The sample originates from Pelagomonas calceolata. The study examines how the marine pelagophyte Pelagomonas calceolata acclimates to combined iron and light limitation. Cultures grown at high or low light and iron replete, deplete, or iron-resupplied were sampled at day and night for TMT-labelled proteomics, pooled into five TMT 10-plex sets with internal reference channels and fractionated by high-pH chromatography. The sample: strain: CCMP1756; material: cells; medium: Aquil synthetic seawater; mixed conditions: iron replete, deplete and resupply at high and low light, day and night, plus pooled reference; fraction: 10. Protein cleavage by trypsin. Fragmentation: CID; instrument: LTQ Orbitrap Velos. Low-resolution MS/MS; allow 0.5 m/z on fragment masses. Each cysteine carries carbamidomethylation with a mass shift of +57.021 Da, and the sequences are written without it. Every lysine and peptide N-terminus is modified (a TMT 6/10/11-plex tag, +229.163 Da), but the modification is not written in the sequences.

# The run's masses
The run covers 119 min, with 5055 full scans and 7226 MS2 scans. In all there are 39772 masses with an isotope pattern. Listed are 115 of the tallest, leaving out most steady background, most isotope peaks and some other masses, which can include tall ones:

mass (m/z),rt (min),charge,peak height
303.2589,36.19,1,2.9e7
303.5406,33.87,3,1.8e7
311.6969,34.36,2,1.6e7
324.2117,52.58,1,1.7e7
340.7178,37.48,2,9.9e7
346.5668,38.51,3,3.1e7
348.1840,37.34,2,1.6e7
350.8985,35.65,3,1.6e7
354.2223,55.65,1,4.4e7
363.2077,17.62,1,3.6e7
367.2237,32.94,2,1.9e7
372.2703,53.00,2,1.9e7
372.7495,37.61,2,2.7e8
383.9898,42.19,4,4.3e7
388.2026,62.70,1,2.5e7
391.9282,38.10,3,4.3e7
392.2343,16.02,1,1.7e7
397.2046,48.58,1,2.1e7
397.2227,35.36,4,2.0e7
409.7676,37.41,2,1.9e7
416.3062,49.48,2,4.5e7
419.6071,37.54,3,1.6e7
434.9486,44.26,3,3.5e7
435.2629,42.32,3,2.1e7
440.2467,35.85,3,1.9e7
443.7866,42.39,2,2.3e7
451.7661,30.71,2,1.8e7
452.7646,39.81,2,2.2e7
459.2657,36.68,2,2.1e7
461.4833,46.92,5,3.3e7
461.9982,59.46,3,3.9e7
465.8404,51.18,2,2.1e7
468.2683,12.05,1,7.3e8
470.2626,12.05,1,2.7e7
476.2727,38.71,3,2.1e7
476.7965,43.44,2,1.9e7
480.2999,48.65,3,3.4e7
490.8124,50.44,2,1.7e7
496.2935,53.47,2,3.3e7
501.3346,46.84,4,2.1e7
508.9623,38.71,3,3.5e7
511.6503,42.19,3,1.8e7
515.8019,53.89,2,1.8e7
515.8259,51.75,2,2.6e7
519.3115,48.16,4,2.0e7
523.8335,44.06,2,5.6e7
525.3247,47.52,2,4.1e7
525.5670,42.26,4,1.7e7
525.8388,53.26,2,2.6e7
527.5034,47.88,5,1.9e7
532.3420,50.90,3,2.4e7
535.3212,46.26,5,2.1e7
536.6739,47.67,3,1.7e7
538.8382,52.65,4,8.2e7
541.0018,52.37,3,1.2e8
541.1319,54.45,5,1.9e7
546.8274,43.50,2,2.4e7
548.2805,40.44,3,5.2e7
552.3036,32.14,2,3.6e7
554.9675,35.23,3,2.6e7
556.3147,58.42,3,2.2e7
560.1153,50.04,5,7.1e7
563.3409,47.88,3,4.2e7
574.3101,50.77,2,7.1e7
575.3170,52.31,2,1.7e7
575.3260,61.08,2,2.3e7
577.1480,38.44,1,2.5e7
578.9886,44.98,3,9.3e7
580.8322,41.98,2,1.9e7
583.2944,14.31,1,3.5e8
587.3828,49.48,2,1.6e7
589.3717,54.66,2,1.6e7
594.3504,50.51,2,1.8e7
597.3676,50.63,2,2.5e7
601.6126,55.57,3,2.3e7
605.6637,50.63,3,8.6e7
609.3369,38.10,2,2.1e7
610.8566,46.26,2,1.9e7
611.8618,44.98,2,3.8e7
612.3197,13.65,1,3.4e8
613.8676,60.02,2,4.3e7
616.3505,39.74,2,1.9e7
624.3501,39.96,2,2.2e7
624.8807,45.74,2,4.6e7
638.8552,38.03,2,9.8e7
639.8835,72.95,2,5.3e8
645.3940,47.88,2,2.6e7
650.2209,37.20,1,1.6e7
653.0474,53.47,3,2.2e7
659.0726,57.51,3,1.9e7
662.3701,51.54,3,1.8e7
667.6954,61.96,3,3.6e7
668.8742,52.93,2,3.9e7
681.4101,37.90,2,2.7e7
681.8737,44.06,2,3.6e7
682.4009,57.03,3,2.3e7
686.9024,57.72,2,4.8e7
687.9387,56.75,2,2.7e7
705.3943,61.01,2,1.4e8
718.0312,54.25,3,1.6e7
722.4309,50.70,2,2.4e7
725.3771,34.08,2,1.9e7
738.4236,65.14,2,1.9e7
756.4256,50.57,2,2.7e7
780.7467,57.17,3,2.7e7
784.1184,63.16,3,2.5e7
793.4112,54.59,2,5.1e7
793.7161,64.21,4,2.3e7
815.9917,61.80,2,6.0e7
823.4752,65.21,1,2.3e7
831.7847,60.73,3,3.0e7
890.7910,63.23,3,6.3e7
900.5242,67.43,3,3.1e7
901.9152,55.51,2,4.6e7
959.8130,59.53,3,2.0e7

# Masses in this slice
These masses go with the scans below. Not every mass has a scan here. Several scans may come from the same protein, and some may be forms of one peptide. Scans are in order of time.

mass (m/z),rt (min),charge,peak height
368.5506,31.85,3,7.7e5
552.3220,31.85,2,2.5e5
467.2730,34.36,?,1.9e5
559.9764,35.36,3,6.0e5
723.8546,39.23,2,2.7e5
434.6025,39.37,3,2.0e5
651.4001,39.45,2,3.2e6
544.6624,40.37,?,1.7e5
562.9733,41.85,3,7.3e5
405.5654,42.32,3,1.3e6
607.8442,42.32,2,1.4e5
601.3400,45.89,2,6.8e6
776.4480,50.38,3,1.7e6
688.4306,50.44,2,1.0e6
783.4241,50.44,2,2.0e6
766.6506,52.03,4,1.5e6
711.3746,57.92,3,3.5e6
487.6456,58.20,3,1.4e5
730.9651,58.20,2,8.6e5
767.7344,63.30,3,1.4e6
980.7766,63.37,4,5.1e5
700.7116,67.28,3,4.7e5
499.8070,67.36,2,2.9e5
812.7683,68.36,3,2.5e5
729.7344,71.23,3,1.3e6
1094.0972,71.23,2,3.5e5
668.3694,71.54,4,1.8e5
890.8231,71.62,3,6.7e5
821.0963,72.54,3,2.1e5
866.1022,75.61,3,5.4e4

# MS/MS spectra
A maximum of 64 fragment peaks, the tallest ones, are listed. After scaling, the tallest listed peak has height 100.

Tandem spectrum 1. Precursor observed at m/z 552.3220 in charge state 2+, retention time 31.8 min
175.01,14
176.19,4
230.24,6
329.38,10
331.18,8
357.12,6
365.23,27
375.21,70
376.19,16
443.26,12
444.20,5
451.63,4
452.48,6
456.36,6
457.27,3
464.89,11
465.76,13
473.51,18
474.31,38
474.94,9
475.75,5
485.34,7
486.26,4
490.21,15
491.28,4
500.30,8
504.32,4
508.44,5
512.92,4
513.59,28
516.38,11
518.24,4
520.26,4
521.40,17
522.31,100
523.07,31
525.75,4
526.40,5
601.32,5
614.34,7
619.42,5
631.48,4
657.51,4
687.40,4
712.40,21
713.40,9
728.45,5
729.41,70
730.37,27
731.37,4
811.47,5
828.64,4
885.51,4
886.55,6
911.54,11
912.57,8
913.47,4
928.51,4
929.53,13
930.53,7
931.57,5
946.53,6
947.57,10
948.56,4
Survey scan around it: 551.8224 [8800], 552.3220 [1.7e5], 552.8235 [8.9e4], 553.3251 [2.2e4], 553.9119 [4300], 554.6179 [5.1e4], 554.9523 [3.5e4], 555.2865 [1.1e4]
Peptide call: VREDVTR [near certain]
Ion assignments: 175.01 y1, 375.21 y3, 490.21 y4, 619.42 y5, 329.38 b1, 485.34 b2, 614.34 b3, 729.41 b4, 365.23 b4^2, 929.53 b6, 357.12 y3-H2O, 601.32 y5-H2O, 712.40 b4-NH3, 811.47 b5-NH3, 911.54 b6-H2O, 376.19 y3 13C, 491.28 y4 13C, 713.40 b4-NH3 13C, 730.37 b4 13C, 930.53 b6 13C

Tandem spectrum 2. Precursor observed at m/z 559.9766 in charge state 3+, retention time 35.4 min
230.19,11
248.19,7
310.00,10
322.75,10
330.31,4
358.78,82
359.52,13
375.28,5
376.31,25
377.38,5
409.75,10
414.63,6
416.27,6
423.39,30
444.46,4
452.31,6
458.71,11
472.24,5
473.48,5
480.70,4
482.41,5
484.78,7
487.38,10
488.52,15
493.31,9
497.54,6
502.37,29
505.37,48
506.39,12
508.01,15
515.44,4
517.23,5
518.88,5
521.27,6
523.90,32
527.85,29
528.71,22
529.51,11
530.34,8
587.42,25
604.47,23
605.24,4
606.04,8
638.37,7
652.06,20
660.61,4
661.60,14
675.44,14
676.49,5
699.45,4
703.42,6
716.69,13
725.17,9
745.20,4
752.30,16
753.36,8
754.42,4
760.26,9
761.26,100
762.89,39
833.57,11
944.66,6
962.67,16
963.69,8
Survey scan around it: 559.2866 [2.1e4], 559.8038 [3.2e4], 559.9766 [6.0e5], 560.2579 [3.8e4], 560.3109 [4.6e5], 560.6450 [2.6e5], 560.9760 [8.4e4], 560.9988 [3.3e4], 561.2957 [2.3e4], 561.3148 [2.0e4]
Peptide call: GARSDEASAVEK [near certain]
Ion assignments: 376.31 y1, 505.37 y2, 604.47 y3, 675.44 y4, 833.57 y6, 962.67 y7, 358.78 b5^2, 423.39 b6^2, 502.37 b8^2, 487.38 y2-H2O, 699.45 b5-NH3, 493.31 b8-H2O^2, 330.31 a2, 458.71 b7^2 or y11-H2O^3, 587.42 b10^2 or y3-NH3, 652.06 b11^2 or y10-H2O^2, 377.38 y1 13C, 506.39 y2 13C, 676.49 y4 13C, 963.69 y7 13C

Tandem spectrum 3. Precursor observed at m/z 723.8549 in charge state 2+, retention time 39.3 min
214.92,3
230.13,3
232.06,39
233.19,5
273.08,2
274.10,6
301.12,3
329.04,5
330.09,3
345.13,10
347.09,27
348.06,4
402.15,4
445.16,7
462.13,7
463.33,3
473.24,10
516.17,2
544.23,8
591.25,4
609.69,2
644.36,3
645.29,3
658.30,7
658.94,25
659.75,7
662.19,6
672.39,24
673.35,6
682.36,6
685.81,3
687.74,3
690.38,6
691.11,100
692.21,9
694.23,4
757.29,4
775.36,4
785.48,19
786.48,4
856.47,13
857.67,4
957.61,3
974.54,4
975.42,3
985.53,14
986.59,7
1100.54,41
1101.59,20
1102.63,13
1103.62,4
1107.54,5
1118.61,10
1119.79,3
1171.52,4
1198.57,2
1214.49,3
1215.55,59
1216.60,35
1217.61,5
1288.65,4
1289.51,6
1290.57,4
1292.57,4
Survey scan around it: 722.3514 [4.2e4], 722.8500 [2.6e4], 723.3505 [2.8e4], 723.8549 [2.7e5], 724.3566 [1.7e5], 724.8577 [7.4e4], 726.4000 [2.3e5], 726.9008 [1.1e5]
Peptide call: DGAAQIAEDN(deam)GR [near certain]
Ion assignments: 232.06 y2, 347.09 y3, 462.13 y4, 591.25 y5, 662.19 y6, 775.36 y7, 974.54 y9, 345.13 b1, 402.15 b2, 473.24 b3, 544.23 b4, 672.39 b5, 785.48 b6, 856.47 b7, 985.53 b8, 1100.54 b9, 1215.55 b10, 645.29 y6-NH3, 757.29 y7-H2O, 1198.57 b10-NH3, 644.36 a5, 673.35 b5 13C, 786.48 b6 13C, 975.42 y9 13C, 986.59 b8 13C, 1101.59 b9 13C, 1216.60 b10 13C

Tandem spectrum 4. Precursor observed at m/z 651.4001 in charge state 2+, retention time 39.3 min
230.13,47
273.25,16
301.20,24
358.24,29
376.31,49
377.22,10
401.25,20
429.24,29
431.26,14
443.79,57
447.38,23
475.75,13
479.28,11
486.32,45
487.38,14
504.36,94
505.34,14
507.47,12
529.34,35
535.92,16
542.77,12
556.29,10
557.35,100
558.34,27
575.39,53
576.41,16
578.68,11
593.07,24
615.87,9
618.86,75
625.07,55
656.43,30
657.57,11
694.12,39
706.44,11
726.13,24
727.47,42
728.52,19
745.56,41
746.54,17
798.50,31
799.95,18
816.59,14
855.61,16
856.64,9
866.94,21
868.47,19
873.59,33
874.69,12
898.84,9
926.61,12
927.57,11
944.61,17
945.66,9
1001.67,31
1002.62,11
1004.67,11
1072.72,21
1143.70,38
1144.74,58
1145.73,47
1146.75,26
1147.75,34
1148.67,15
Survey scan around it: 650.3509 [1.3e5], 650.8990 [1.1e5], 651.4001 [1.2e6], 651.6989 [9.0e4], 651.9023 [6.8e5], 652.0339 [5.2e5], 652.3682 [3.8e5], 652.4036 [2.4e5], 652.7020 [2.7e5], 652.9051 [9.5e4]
Peptide call: AGAGAVAAGAK [near certain]
Ion assignments: 376.31 y1, 447.38 y2, 504.36 y3, 575.39 y4, 745.56 y6, 816.59 y7, 873.59 y8, 944.61 y9, 1001.67 y10, 301.20 b1, 358.24 b2, 429.24 b3, 486.32 b4, 656.43 b6, 727.47 b7, 798.50 b8, 855.61 b9, 926.61 b10, 273.25 a1, 401.25 a3, 557.35 b5 or y4-H2O, 377.22 y1 13C, 505.34 y3 13C, 576.41 y4 13C, 657.57 b6 13C, 746.54 y6 13C, 856.64 b9 13C, 874.69 y8 13C, 945.66 y9 13C, 1002.62 y10 13C

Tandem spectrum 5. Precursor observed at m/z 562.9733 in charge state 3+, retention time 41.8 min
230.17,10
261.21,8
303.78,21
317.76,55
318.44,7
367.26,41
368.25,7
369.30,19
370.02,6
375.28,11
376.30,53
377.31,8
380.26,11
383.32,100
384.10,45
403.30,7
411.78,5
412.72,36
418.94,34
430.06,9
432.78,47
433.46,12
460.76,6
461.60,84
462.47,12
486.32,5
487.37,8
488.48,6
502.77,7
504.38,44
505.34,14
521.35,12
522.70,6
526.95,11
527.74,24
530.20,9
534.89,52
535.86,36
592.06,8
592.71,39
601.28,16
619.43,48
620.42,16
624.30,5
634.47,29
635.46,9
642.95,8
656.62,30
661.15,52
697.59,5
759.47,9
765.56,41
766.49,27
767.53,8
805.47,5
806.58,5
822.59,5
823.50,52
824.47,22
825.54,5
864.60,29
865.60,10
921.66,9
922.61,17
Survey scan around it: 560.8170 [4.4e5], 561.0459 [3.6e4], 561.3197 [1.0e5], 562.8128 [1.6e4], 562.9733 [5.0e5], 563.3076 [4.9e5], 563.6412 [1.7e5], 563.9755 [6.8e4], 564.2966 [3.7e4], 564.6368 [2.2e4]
Peptide call: HPGIMVGM(ox)DQK [near certain]
Ion assignments: 376.30 y1, 504.38 y2, 619.43 y3, 766.49 y4, 823.50 y5, 922.61 y6, 527.74 y7^2, 661.15 y10^2, 367.26 b1, 521.35 b3, 261.21 b3^2, 634.47 b4, 317.76 b4^2, 765.56 b5, 383.32 b5^2, 864.60 b6, 432.78 b6^2, 921.66 b7, 534.89 b8^2, 592.71 b9^2, 656.62 b10^2, 486.32 y2-H2O, 487.37 y2-NH3, 805.47 y5-H2O, 403.30 y5-H2O^2, 461.60 b7^2 or y6^2, 368.25 b1 13C, 377.31 y1 13C, 505.34 y2 13C, 620.42 y3 13C, 635.46 b4 13C, 767.53 y4 13C, 824.47 y5 13C, 865.60 b6 13C

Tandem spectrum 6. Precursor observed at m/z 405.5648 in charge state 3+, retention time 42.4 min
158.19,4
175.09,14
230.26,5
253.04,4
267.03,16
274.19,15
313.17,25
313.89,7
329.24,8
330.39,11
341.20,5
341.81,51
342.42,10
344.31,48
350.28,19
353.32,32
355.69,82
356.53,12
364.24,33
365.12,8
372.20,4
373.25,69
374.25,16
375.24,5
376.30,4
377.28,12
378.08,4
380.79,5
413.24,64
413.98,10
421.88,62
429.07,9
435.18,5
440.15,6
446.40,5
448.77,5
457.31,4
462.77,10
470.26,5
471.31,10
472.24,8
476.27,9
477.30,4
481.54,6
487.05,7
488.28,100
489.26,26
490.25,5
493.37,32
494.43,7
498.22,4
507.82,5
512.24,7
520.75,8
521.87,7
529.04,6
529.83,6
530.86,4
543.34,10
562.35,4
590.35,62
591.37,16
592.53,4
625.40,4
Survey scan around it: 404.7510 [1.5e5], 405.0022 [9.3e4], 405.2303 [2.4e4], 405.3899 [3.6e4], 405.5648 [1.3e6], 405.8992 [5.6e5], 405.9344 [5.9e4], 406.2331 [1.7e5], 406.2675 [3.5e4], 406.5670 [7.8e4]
Peptide call: VFNHDVVR [near certain]
Ion assignments: 175.09 y1, 274.19 y2, 373.25 y3, 488.28 y4, 625.40 y5, 313.17 y5^2, 329.24 b1, 476.27 b2, 590.35 b3, 364.24 b4^2, 421.88 b5^2, 471.31 b6^2, 520.75 b7^2, 562.35 a3, 374.25 y3 13C, 489.26 y4 13C, 591.37 b3 13C

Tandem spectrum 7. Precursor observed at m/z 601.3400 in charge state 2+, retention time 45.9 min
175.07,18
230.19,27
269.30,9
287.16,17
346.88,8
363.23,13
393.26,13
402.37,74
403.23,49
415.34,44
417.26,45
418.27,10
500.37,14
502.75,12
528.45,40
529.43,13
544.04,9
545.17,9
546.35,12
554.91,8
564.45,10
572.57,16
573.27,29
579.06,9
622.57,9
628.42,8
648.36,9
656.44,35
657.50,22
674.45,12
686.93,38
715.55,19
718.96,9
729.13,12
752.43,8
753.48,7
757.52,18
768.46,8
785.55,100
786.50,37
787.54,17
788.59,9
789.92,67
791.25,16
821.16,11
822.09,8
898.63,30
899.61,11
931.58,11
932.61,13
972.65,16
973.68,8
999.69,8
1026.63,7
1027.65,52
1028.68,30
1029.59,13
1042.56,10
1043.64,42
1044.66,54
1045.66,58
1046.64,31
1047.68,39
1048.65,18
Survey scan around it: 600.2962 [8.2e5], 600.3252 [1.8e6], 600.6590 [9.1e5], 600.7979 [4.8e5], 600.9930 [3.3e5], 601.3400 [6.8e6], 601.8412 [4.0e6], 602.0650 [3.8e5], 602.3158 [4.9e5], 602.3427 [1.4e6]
Peptide call: GQLQELER [near certain]
Ion assignments: 175.07 y1, 417.26 y3, 546.35 y4, 674.45 y5, 787.54 y6, 415.34 b2, 528.45 b3, 656.44 b4, 785.55 b5, 898.63 b6, 1027.65 b7, 768.46 b5-NH3, 500.37 a3, 757.52 a5, 999.69 a7, 287.16 b1 or y2-NH3, 418.27 y3 13C, 529.43 b3 13C, 786.50 b5 13C, 788.59 y6 13C, 899.61 b6 13C, 1028.68 b7 13C

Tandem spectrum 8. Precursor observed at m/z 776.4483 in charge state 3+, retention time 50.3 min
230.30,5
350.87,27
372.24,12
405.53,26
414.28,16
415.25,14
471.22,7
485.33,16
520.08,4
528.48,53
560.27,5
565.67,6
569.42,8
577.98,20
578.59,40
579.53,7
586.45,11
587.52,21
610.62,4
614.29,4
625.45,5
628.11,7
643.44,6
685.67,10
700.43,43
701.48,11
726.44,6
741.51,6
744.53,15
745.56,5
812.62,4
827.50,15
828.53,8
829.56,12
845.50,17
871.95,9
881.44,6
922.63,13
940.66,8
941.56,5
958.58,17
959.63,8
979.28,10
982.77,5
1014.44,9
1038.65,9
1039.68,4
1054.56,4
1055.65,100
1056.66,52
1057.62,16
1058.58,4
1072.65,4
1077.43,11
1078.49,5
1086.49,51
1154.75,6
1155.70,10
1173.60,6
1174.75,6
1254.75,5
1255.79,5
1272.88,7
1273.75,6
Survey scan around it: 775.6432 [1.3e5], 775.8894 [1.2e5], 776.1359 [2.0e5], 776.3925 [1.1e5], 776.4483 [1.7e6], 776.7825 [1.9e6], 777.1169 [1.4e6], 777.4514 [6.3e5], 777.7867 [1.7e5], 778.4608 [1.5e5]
Peptide call: AALTGTTLNTVPEEPAKR [near certain]
Ion assignments: 700.43 y4, 350.87 y4^2, 829.56 y5, 1055.65 y7, 1154.75 y8, 577.98 y8^2, 1255.79 y9, 871.95 y14^2, 1014.44 y17^2, 372.24 b2, 485.33 b3, 643.44 b5, 744.53 b6, 845.50 b7, 1072.65 b9, 1173.60 b10, 587.52 b10^2, 1272.88 b11, 1077.43 b17^2, 1038.65 y7-NH3, 625.45 b5-H2O, 726.44 b6-H2O, 827.50 b7-H2O, 1155.70 b10-H2O, 578.59 b10-H2O^2, 1254.75 b11-H2O, 586.45 b4 or y3-NH3, 685.67 y10^2 or b12^2, 940.66 b8-H2O or y6-H2O, 958.58 y6 or b8, 701.48 y4 13C, 745.56 b6 13C, 828.53 b7-H2O 13C, 1039.68 y7-NH3 13C, 1056.66 y7 13C, 1273.75 b11 13C

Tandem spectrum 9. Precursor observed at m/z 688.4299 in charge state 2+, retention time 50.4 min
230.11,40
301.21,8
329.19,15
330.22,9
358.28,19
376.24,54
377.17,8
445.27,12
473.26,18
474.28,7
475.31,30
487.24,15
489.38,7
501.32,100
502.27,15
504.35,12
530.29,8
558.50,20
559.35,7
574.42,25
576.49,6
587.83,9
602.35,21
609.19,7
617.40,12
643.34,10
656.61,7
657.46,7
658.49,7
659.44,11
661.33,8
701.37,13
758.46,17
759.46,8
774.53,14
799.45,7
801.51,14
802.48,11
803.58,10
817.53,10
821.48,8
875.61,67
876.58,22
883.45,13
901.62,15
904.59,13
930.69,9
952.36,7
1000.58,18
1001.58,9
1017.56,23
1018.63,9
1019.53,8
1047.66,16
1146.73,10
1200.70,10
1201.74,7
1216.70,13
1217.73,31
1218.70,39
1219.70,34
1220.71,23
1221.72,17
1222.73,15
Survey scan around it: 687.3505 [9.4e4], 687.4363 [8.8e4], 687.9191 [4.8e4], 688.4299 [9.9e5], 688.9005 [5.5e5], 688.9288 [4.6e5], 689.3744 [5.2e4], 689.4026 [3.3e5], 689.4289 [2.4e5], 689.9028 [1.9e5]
Peptide call: VGDTVTVVK [near certain]
Ion assignments: 376.24 y1, 475.31 y2, 574.42 y3, 774.53 y5, 875.61 y6, 1047.66 y8, 329.19 b1, 501.32 b3, 602.35 b4, 701.37 b5, 901.62 b7, 1000.58 b8, 883.45 b7-H2O, 301.21 a1, 473.26 a3, 358.28 a2 or y1-H2O, 377.17 y1 13C, 502.27 b3 13C, 876.58 y6 13C, 1001.58 b8 13C

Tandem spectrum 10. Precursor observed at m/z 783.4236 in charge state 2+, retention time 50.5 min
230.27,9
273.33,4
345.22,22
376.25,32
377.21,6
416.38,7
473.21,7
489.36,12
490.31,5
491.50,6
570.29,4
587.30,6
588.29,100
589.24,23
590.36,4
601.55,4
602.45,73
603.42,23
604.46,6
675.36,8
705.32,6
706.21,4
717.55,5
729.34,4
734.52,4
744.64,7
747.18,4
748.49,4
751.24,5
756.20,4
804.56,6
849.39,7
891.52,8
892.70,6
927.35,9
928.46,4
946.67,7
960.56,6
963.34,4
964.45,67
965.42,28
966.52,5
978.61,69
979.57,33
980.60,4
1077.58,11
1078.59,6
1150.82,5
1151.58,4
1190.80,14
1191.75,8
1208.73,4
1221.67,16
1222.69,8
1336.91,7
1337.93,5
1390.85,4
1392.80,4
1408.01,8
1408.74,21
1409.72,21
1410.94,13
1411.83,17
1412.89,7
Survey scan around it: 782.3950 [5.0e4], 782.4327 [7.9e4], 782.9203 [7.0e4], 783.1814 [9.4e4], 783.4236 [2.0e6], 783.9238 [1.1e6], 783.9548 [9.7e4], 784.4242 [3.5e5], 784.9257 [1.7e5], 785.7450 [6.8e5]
Peptide call: DAGDSSSDLLK [near certain]
Ion assignments: 376.25 y1, 489.36 y2, 602.45 y3, 717.55 y4, 804.56 y5, 891.52 y6, 978.61 y7, 1221.67 y10, 345.22 b1, 416.38 b2, 473.21 b3, 588.29 b4, 675.36 b5, 849.39 b7, 964.45 b8, 1077.58 b9, 960.56 y7-H2O, 570.29 b4-H2O, 377.21 y1 13C, 490.31 y2 13C, 589.24 b4 13C, 603.42 y3 13C, 892.70 y6 13C, 965.42 b8 13C, 979.57 y7 13C, 1078.59 b9 13C, 1222.69 y10 13C

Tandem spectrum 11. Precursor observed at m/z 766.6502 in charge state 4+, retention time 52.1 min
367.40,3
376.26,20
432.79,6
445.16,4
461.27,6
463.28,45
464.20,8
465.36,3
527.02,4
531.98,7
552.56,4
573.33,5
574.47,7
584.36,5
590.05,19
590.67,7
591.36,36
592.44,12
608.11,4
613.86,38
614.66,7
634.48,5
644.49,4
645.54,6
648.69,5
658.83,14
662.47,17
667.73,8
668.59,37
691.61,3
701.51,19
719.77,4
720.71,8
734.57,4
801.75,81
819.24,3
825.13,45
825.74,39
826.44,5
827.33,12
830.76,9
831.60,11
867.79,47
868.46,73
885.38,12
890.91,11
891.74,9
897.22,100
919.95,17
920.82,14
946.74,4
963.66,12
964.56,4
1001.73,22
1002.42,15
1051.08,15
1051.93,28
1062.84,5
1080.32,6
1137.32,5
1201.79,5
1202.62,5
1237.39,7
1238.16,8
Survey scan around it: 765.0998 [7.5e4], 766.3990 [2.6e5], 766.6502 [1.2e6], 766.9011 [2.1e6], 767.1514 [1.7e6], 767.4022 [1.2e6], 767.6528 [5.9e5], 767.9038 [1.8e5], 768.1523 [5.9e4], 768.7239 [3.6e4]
Against scan 5, this peptide measures about 1376.67 Da heavier. Shared peaks include scan 5's b4, b6^2 and y1.
Peptide call: HPGIMVGMDQKDAYVGDEAQSK [near certain]
Ion assignments: 376.26 y1, 463.28 y2, 591.36 y3, 662.47 y4, 963.66 y7, 885.38 y12^2, 634.48 b4, 432.79 b6^2, 461.27 b7^2, 827.33 b11^2, 919.95 b13^2, 1001.73 b14^2, 1051.08 b15^2, 1137.32 b17^2, 1201.79 b18^2, 801.75 b18^3, 825.13 b19^3, 573.33 y3-H2O, 867.79 b20^3 or y20^3, 592.44 y3 13C, 964.56 y7 13C

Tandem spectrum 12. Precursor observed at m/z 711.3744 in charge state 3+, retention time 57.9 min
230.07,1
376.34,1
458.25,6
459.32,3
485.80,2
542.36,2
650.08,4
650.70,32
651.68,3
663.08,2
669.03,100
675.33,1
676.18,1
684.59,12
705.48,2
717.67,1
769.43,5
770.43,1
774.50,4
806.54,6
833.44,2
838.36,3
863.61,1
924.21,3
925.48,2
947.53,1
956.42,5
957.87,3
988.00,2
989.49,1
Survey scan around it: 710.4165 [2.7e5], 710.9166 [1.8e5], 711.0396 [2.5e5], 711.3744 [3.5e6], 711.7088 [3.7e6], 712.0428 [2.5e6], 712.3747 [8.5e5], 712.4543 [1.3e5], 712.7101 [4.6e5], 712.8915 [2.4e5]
Peptide call: LDLAGRDLTDYM(ox)M(ox)K [very likely]
Ion assignments: 833.44 y4, 458.25 b2, 485.80 b7^2, 650.70 b10^2, 705.48 prec-H2O^3

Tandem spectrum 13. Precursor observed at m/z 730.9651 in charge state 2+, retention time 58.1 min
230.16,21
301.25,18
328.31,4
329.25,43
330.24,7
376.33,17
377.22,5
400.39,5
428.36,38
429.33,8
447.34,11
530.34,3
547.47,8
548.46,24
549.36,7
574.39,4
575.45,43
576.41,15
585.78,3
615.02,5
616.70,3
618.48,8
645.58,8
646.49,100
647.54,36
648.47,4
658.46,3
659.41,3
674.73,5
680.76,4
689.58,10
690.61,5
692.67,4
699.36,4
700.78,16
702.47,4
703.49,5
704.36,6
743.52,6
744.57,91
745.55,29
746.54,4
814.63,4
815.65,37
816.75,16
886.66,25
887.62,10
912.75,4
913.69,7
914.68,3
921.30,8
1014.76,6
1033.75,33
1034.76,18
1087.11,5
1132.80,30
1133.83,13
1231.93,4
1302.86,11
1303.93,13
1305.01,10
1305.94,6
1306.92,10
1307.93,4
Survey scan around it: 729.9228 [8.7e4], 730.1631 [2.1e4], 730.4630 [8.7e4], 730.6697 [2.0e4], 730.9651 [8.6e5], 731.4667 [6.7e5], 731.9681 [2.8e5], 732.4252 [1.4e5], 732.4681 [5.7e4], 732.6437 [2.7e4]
Peptide call: VVFAAPVTAK [near certain]
Ion assignments: 376.33 y1, 447.34 y2, 548.46 y3, 647.54 y4, 744.57 y5, 815.65 y6, 886.66 y7, 1033.75 y8, 1132.80 y9, 329.25 b1, 428.36 b2, 575.45 b3, 646.49 b4, 814.63 b6, 913.69 b7, 1014.76 b8, 530.34 y3-H2O, 301.25 a1, 400.39 a2, 547.47 a3, 618.48 a4, 689.58 a5, 377.22 y1 13C, 549.36 y3 13C, 576.41 b3 13C, 648.47 y4 13C, 745.55 y5 13C, 816.75 y6 13C, 887.62 y7 13C, 914.68 b7 13C, 1034.76 y8 13C, 1133.83 y9 13C

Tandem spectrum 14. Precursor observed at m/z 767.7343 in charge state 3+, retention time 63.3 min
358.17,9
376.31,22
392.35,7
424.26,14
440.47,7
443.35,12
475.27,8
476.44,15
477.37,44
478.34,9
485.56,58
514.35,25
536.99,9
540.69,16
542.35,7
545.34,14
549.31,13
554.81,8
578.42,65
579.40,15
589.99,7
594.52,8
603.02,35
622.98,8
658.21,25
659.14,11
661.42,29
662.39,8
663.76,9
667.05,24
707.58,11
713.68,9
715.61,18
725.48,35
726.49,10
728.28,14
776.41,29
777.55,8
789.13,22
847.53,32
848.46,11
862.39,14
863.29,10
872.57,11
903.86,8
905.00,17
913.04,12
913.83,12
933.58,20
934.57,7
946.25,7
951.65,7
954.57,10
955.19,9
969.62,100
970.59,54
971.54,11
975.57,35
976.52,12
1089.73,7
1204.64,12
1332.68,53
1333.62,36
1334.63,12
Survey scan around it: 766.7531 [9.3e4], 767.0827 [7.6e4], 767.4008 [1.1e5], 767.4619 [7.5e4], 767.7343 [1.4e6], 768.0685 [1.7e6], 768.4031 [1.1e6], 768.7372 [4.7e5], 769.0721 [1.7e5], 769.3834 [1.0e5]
Peptide call: AAAAFDAQNDQPFFTTK [near certain]
Ion assignments: 376.31 y1, 477.37 y2, 578.42 y3, 725.48 y4, 872.57 y5, 969.62 y6, 485.56 y6^2, 549.31 y7^2, 663.76 y9^2, 728.28 y10^2, 443.35 b3, 514.35 b4, 661.42 b5, 776.41 b6, 847.53 b7, 975.57 b8, 1089.73 b9, 545.34 b9^2, 1204.64 b10, 603.02 b10^2, 1332.68 b11, 667.05 b11^2, 715.61 b12^2, 789.13 b13^2, 862.39 b14^2, 913.04 b15^2, 951.65 y6-H2O, 954.57 b16-H2O^2, 478.34 y2 13C, 579.40 y3 13C, 662.39 b5 13C, 726.49 y4 13C, 777.55 b6 13C, 848.46 b7 13C, 970.59 y6 13C, 976.52 b8 13C, 1333.62 b11 13C

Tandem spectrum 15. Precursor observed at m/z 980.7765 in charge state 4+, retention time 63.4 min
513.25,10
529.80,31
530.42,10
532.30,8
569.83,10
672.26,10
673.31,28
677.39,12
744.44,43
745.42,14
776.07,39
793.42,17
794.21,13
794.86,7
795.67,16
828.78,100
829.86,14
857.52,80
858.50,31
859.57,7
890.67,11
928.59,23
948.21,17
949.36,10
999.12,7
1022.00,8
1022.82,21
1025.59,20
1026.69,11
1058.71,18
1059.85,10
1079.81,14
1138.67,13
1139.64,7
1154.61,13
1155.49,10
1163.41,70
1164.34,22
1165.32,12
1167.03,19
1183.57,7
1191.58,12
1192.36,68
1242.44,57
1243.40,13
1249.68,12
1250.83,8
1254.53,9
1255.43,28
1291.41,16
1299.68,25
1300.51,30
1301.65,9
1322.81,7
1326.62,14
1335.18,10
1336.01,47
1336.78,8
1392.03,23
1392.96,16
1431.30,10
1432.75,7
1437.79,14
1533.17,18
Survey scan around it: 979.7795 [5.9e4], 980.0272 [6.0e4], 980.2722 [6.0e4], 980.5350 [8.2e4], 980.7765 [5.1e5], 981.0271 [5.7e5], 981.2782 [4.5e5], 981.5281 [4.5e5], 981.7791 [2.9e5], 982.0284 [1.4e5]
Peptide call: TNLDALPAILADTGPAGSPQERESLDKAGAAQQR [very likely]
Ion assignments: 1058.71 y8, 529.80 y8^2, 1163.41 y20^2, 776.07 y20^3, 794.86 y21^3, 1242.44 y22^2, 828.78 y22^3, 1299.68 y23^2, 1335.18 y24^2, 890.67 y24^3, 1392.03 y25^2, 1022.00 y28^3, 673.31 b4, 744.44 b5, 857.52 b6, 1025.59 b8, 1138.67 b9, 1322.81 b11, 1437.79 b12, 1249.68 b33^3, 1191.58 y21^2 or y33-H2O^3, 745.42 b5 13C, 858.50 b6 13C, 1026.69 b8 13C, 1059.85 y8 13C, 1139.64 b9 13C

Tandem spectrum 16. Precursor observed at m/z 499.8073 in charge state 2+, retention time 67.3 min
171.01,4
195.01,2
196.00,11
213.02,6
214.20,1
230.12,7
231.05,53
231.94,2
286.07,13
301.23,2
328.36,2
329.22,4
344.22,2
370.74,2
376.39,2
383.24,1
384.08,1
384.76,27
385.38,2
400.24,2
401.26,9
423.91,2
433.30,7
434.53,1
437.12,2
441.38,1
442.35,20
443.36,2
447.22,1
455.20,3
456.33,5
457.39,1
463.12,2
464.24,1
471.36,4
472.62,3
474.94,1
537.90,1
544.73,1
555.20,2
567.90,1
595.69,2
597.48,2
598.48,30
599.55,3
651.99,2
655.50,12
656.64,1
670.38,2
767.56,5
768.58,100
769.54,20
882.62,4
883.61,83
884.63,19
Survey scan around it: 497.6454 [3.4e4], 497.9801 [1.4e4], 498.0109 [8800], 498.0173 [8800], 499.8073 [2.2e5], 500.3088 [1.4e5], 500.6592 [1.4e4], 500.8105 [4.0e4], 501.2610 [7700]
Peptide call: VLGVGIDP [near certain]
Ion assignments: 231.05 y2, 401.26 y4, 329.22 b1, 442.35 b2, 598.48 b4, 655.50 b5, 768.58 b6, 883.61 b7, 471.36 a3, 443.36 b2 13C, 599.55 b4 13C, 656.64 b5 13C, 769.54 b6 13C, 884.63 b7 13C

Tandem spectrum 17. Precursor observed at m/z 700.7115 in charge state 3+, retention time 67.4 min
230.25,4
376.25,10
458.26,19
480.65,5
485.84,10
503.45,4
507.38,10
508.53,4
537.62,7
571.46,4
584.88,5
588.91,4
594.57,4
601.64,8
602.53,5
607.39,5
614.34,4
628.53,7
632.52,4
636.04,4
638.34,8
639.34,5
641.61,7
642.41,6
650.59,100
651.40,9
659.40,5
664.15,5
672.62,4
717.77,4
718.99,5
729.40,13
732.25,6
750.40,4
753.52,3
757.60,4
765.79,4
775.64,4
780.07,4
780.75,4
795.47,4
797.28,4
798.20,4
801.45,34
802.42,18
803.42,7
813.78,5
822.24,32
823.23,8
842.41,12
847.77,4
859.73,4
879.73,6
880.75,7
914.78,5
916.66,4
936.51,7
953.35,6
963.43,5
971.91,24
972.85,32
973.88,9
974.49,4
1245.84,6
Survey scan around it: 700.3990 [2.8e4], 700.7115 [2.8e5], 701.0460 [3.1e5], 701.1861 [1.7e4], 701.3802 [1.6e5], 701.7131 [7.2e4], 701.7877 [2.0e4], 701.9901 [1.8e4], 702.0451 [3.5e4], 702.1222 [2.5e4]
Compared with scan 12, the neutral mass is about 31.99 Da lighter. The peaks in common include scan 12's b2, b7^2 and b10^2. Moved by the same mass: that scan's y4 to 801.45.
Peptide call: LDLAGRDLTDYMMK [near certain]
Ion assignments: 376.25 y1, 507.38 y2, 638.34 y3, 801.45 y4, 822.24 y12^2, 458.26 b2, 571.46 b3, 485.84 b7^2, 650.59 b10^2, 508.53 y2 13C, 802.42 y4 13C

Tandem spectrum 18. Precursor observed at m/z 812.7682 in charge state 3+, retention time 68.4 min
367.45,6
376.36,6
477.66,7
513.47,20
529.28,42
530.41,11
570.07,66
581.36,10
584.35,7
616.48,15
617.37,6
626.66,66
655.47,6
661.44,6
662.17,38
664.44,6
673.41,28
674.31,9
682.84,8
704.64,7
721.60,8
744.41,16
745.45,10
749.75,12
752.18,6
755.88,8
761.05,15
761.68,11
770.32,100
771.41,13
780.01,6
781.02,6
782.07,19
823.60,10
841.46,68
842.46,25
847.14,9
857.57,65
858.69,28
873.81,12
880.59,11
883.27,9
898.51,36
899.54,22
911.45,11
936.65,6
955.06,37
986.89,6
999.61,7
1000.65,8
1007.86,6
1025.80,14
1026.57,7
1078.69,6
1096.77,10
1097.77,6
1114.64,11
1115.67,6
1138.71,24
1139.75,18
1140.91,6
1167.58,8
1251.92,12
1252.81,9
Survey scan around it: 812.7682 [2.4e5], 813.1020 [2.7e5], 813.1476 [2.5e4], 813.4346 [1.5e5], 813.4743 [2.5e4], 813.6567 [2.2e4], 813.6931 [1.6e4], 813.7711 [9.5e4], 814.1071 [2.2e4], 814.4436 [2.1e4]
Peptide call: TNLDALPAILADTGPAGSPQER [near certain]
Ion assignments: 529.28 y4, 616.48 y5, 744.41 y7, 841.46 y8, 898.51 y9, 999.61 y10, 1114.64 y11, 857.57 b6, 513.47 b8^2, 1138.71 b9, 570.07 b9^2, 1251.92 b10, 626.66 b10^2, 662.17 b11^2, 770.32 b13^2, 911.45 b17^2, 1167.58 y12-H2O, 584.35 y12-H2O^2, 936.65 b7-H2O, 761.05 b13-H2O^2, 673.41 y6 or b4, 847.14 y17^2 or b15^2, 617.37 y5 13C, 842.46 y8 13C, 858.69 b6 13C, 899.54 y9 13C, 1115.67 y11 13C, 1139.75 b9 13C, 1252.81 b10 13C

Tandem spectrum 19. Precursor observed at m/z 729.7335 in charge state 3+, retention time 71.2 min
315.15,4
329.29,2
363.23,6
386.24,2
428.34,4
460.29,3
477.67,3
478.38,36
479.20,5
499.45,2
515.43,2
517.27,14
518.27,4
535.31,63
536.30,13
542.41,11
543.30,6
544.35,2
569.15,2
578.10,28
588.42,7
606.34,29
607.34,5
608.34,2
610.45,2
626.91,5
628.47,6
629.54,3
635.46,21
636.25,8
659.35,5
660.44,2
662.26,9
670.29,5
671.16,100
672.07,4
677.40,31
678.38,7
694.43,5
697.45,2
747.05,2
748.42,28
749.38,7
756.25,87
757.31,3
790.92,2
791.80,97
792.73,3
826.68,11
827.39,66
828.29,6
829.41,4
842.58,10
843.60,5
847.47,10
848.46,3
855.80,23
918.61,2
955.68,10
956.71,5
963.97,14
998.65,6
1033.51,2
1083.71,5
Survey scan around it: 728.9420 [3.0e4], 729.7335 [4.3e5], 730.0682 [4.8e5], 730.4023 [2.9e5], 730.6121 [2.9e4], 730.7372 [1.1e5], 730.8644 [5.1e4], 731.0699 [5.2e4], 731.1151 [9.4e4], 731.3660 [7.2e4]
Peptide call: VVSLVDLQADAVAAAGDTSR [near certain]
Ion assignments: 363.23 y3, 478.38 y4, 535.31 y5, 606.34 y6, 677.40 y7, 748.42 y8, 847.47 y9, 918.61 y10, 1033.51 y11, 329.29 b1, 428.34 b2, 515.43 b3, 628.47 b4, 842.58 b6, 955.68 b7, 1083.71 b8, 542.41 b8^2, 578.10 b9^2, 635.46 b10^2, 671.16 b11^2, 756.25 b13^2, 791.80 b14^2, 827.39 b15^2, 855.80 b16^2, 963.97 b18^2, 588.42 y6-H2O, 659.35 y7-H2O, 610.45 b4-H2O, 517.27 y11^2 or y5-H2O, 479.20 y4 13C, 536.30 y5 13C, 607.34 y6 13C, 629.54 b4 13C, 678.38 y7 13C, 749.38 y8 13C, 843.60 b6 13C, 848.46 y9 13C, 956.71 b7 13C

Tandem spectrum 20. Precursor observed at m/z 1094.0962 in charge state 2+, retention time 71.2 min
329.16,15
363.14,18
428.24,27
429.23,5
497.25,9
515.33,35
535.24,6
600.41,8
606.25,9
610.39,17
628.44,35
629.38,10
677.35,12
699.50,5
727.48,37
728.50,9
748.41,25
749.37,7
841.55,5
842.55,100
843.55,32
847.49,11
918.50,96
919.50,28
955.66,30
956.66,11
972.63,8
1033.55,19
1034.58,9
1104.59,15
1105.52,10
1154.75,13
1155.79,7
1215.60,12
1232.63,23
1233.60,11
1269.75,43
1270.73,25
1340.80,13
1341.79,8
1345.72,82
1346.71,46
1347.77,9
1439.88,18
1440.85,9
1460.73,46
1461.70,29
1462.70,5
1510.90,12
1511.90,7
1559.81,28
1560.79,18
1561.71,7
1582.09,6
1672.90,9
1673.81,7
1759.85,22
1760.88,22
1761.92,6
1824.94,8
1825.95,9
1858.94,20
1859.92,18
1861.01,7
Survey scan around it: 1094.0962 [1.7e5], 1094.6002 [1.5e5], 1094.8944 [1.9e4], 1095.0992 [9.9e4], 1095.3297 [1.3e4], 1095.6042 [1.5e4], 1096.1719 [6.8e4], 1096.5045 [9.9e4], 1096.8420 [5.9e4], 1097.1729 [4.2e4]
The same neutral mass as scan 19, in a different charge state and at about the same time. Shared peaks include that scan's y3, y5, y6, y7, y8, y9, y10 and y11.
Peptide call: VVSLVDLQADAVAAAGDTSR [near certain]
Ion assignments: 363.14 y3, 535.24 y5, 606.25 y6, 677.35 y7, 748.41 y8, 847.49 y9, 918.50 y10, 1033.55 y11, 1104.59 y12, 1232.63 y13, 1345.72 y14, 1460.73 y15, 1559.81 y16, 1672.90 y17, 1759.85 y18, 1858.94 y19, 329.16 b1, 428.24 b2, 515.33 b3, 628.44 b4, 727.48 b5, 842.55 b6, 955.66 b7, 1154.75 b9, 1269.75 b10, 1340.80 b11, 1439.88 b12, 1510.90 b13, 1582.09 b14, 1824.94 b17, 1215.60 y13-NH3, 497.25 b3-H2O, 610.39 b4-H2O, 600.41 a4, 699.50 a5, 429.23 b2 13C, 629.38 b4 13C, 728.50 b5 13C, 749.37 y8 13C, 843.55 b6 13C, 919.50 y10 13C, 956.66 b7 13C, 1034.58 y11 13C, 1105.52 y12 13C, 1155.79 b9 13C, 1233.60 y13 13C, 1270.73 b10 13C, 1341.79 b11 13C, 1346.71 y14 13C, 1440.85 b12 13C, 1461.70 y15 13C, 1511.90 b13 13C, 1560.79 y16 13C, 1673.81 y17 13C, 1760.88 y18 13C, 1825.95 b17 13C, 1859.92 y19 13C

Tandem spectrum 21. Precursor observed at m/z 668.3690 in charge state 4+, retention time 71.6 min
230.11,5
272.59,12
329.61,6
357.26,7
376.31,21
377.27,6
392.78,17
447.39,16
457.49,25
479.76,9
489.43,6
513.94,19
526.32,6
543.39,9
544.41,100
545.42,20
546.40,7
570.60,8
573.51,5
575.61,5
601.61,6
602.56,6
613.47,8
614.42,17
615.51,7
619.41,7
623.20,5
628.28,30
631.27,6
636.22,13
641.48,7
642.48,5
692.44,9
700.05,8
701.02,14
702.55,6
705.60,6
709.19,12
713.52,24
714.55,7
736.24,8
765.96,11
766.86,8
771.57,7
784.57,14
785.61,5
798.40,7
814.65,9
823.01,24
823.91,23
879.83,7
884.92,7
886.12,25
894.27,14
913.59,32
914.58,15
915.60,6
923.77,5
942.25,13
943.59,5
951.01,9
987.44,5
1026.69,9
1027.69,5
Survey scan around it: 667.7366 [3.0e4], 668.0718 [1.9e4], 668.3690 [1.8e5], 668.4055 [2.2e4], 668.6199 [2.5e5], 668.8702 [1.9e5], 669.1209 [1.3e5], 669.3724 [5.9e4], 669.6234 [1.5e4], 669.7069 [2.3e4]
Peptide call: IAAEVAEINNGASMDALLNPAK [near certain]
Ion assignments: 376.31 y1, 447.39 y2, 544.41 y3, 771.57 y5, 709.19 y12^2, 765.96 y13^2, 823.01 y14^2, 614.42 b4, 713.52 b5, 784.57 b6, 913.59 b7, 1026.69 b8, 894.27 b16^2, 641.48 y4-NH3, 700.05 y12-H2O^2, 457.49 a3 or b7^2, 377.27 y1 13C, 545.42 y3 13C, 615.51 b4 13C, 714.55 b5 13C, 785.61 b6 13C, 914.58 b7 13C, 1027.69 b8 13C

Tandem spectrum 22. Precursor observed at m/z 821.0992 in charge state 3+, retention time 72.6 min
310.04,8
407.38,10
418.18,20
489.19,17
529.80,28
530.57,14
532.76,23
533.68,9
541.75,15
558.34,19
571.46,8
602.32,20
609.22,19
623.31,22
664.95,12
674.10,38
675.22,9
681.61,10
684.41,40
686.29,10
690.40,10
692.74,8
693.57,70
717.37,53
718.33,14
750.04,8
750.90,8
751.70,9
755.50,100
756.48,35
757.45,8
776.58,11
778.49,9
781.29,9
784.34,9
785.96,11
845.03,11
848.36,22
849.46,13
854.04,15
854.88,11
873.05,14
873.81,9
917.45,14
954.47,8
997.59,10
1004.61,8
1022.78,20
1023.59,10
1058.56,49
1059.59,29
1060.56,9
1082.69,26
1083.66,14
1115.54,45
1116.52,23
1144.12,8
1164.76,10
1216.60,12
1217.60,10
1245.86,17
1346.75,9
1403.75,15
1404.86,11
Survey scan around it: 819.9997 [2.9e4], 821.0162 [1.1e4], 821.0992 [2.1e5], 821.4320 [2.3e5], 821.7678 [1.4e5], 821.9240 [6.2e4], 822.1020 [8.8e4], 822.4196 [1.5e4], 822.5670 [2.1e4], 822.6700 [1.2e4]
Peptide call: LEVIAPTEYTGPLMDLANER [near certain]
Ion assignments: 418.18 y3, 489.19 y4, 602.32 y5, 717.37 y6, 848.36 y7, 1058.56 y9, 529.80 y9^2, 1115.54 y10, 558.34 y10^2, 1216.60 y11, 690.40 y12^2, 854.04 y15^2, 571.46 b3, 684.41 b4, 755.50 b5, 1082.69 b8, 1346.75 b10, 674.10 b10^2, 1403.75 b11, 750.90 b12^2, 873.05 b14^2, 1022.78 b17^2, 1144.12 b19^2, 845.03 y15-H2O^2, 664.95 b10-H2O^2, 693.57 b11-H2O^2, 718.33 y6 13C, 756.48 b5 13C, 849.46 y7 13C, 1059.59 y9 13C, 1083.66 b8 13C, 1116.52 y10 13C, 1217.60 y11 13C, 1404.86 b11 13C

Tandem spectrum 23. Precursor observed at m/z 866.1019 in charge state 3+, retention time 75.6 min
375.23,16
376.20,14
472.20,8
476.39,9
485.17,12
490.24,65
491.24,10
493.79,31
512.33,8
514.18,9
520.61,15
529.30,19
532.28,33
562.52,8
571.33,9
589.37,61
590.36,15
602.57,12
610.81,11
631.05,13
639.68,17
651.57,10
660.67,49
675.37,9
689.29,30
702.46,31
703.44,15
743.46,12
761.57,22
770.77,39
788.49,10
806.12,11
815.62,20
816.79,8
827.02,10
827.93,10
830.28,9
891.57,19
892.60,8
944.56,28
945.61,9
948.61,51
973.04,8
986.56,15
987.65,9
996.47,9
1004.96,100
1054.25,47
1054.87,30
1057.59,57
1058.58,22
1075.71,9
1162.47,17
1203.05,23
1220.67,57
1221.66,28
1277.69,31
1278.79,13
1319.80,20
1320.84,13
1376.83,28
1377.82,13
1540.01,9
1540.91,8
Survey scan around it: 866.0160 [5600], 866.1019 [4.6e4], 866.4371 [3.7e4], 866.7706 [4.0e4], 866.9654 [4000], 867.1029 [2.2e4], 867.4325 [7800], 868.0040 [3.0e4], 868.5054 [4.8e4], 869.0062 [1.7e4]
Peptide call: NSTPNNEAYGPFMELLVDTVR [near certain]
Ion assignments: 375.23 y3, 490.24 y4, 589.37 y5, 702.46 y6, 815.62 y7, 944.56 y8, 1075.71 y9, 1319.80 y11, 660.67 y11^2, 1376.83 y12, 689.29 y12^2, 1540.01 y13, 770.77 y13^2, 806.12 y14^2, 532.28 b3, 743.46 b5, 986.56 b7, 493.79 b7^2, 1057.59 b8, 1220.67 b9, 1277.69 b10, 639.68 b10^2, 827.02 b13^2, 891.57 b14^2, 1004.96 b16^2, 1054.25 b17^2, 1162.47 b19^2, 571.33 y5-H2O, 651.57 y11-H2O^2, 761.57 b12^2 or y13-H2O^2, 491.24 y4 13C, 590.36 y5 13C, 703.44 y6 13C, 816.79 y7 13C, 945.61 y8 13C, 987.65 b7 13C, 1221.66 b9 13C, 1278.79 b10 13C, 1320.84 y11 13C, 1377.82 y12 13C, 1540.91 y13 13C

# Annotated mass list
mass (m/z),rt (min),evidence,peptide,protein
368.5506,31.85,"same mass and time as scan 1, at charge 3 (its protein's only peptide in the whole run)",VREDVTR,Uncharacterized protein (A0A8J2SZV9) (rests on one peptide)
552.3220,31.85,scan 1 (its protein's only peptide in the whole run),VREDVTR,Uncharacterized protein (A0A8J2SZV9) (rests on one peptide)
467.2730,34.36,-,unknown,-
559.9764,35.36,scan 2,GARSDEASAVEK,Uncharacterized protein (A0A7S4A0H7)
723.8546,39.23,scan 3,DGAAQIAEDN(deam)GR,RNA helicase (A0A8J2SZY8)
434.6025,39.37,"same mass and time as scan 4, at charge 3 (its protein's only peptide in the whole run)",AGAGAVAAGAK,Uncharacterized protein (A0A8J2X4N4) (rests on one peptide)
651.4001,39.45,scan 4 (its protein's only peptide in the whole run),AGAGAVAAGAK,Uncharacterized protein (A0A8J2X4N4) (rests on one peptide)
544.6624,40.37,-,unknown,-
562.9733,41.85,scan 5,HPGIMVGM(ox)DQK,Actin (A0A8J2X2J8)
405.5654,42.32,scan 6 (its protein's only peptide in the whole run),VFNHDVVR,Prefoldin subunit 3 (A0A7S3ZVB0) (rests on one peptide)
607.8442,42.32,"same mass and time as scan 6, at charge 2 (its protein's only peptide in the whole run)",VFNHDVVR,Prefoldin subunit 3 (A0A7S3ZVB0) (rests on one peptide)
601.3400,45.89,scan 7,GQLQELER,RNA helicase (A0A8J2SZY8)
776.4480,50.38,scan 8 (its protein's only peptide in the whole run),AALTGTTLNTVPEEPAKR,Major facilitator superfamily (MFS) profile domain-containing protein (A0A8J2SBG1) (rests on one peptide)
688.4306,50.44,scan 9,VGDTVTVVK,"Translation factor GUF1 homolog, mitochondrial (A0A7S4A6T8)"
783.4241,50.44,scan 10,DAGDSSSDLLK,Uncharacterized protein (A0A7S4A0H7)
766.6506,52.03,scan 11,HPGIMVGMDQKDAYVGDEAQSK,Actin (A0A8J2X2J8)
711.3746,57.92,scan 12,LDLAGRDLTDYM(ox)M(ox)K,Actin (A0A8J2X2J8)
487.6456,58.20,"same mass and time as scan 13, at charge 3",VVFAAPVTAK,CSN8/PSMD8/EIF3K domain-containing protein (A0A8J2X384)
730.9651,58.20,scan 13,VVFAAPVTAK,CSN8/PSMD8/EIF3K domain-containing protein (A0A8J2X384)
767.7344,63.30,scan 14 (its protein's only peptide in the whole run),AAAAFDAQNDQPFFTTK,peptidylprolyl isomerase (A0A8J2X2G1) (rests on one peptide)
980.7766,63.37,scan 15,TNLDALPAILADTGPAGSPQERESLDKAGAAQQR,peptidylprolyl isomerase (A0A8J2T1G1)
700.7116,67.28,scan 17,LDLAGRDLTDYMMK,Actin (A0A8J2X2J8)
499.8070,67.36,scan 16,VLGVGIDP,peptidylprolyl isomerase (A0A8J2T1G1)
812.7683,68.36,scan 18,TNLDALPAILADTGPAGSPQER,peptidylprolyl isomerase (A0A8J2T1G1)
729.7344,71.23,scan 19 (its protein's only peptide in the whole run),VVSLVDLQADAVAAAGDTSR,Clathrin light chain (A0A7S4A0Q5) (rests on one peptide)
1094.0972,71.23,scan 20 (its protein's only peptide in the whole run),VVSLVDLQADAVAAAGDTSR,Clathrin light chain (A0A7S4A0Q5) (rests on one peptide)
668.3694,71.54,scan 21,IAAEVAEINNGASMDALLNPAK,Uncharacterized protein (A0A7S4A0H7)
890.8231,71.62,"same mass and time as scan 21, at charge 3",IAAEVAEINNGASMDALLNPAK,Uncharacterized protein (A0A7S4A0H7)
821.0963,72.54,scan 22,LEVIAPTEYTGPLMDLANER,"Translation factor GUF1 homolog, mitochondrial (A0A7S4A6T8)"
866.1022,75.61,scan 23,NSTPNNEAYGPFMELLVDTVR,CSN8/PSMD8/EIF3K domain-containing protein (A0A8J2X384)

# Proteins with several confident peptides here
- Scans 2, 10 and 21: 3 peptides of Uncharacterized protein (PCAL00307_LOCUS15288, A0A7S4A0H7). These scans cover residues 52-73, 89-99 and 271-282 of its 319 residues.
- Scans 3 and 7: 2 peptides of RNA helicase (PECAL_5P15810, A0A8J2SZY8). These scans cover residues 253-264 and 314-321 of its 641 residues.
- Scans 5, 11, 12 and 17: 3 peptides of Actin (PECAL_3P16930, A0A8J2X2J8). These scans cover residues 42-63 and 180-193 of its 377 residues.
- Scans 9 and 22: 2 peptides of Translation factor GUF1 homolog, mitochondrial (PCAL00307_LOCUS21112, A0A7S4A6T8). These scans cover residues 313-321 and 485-504 of its 680 residues.
- Scans 13 and 23: 2 peptides of CSN8/PSMD8/EIF3K domain-containing protein (PECAL_6P02840, A0A8J2X384). These scans cover residues 148-168 and 217-226 of its 250 residues.
- Scans 15, 16 and 18: 3 peptides of peptidylprolyl isomerase (PECAL_6P08590, A0A8J2T1G1). These scans cover residues 146-179 and 403-410 of its 410 residues.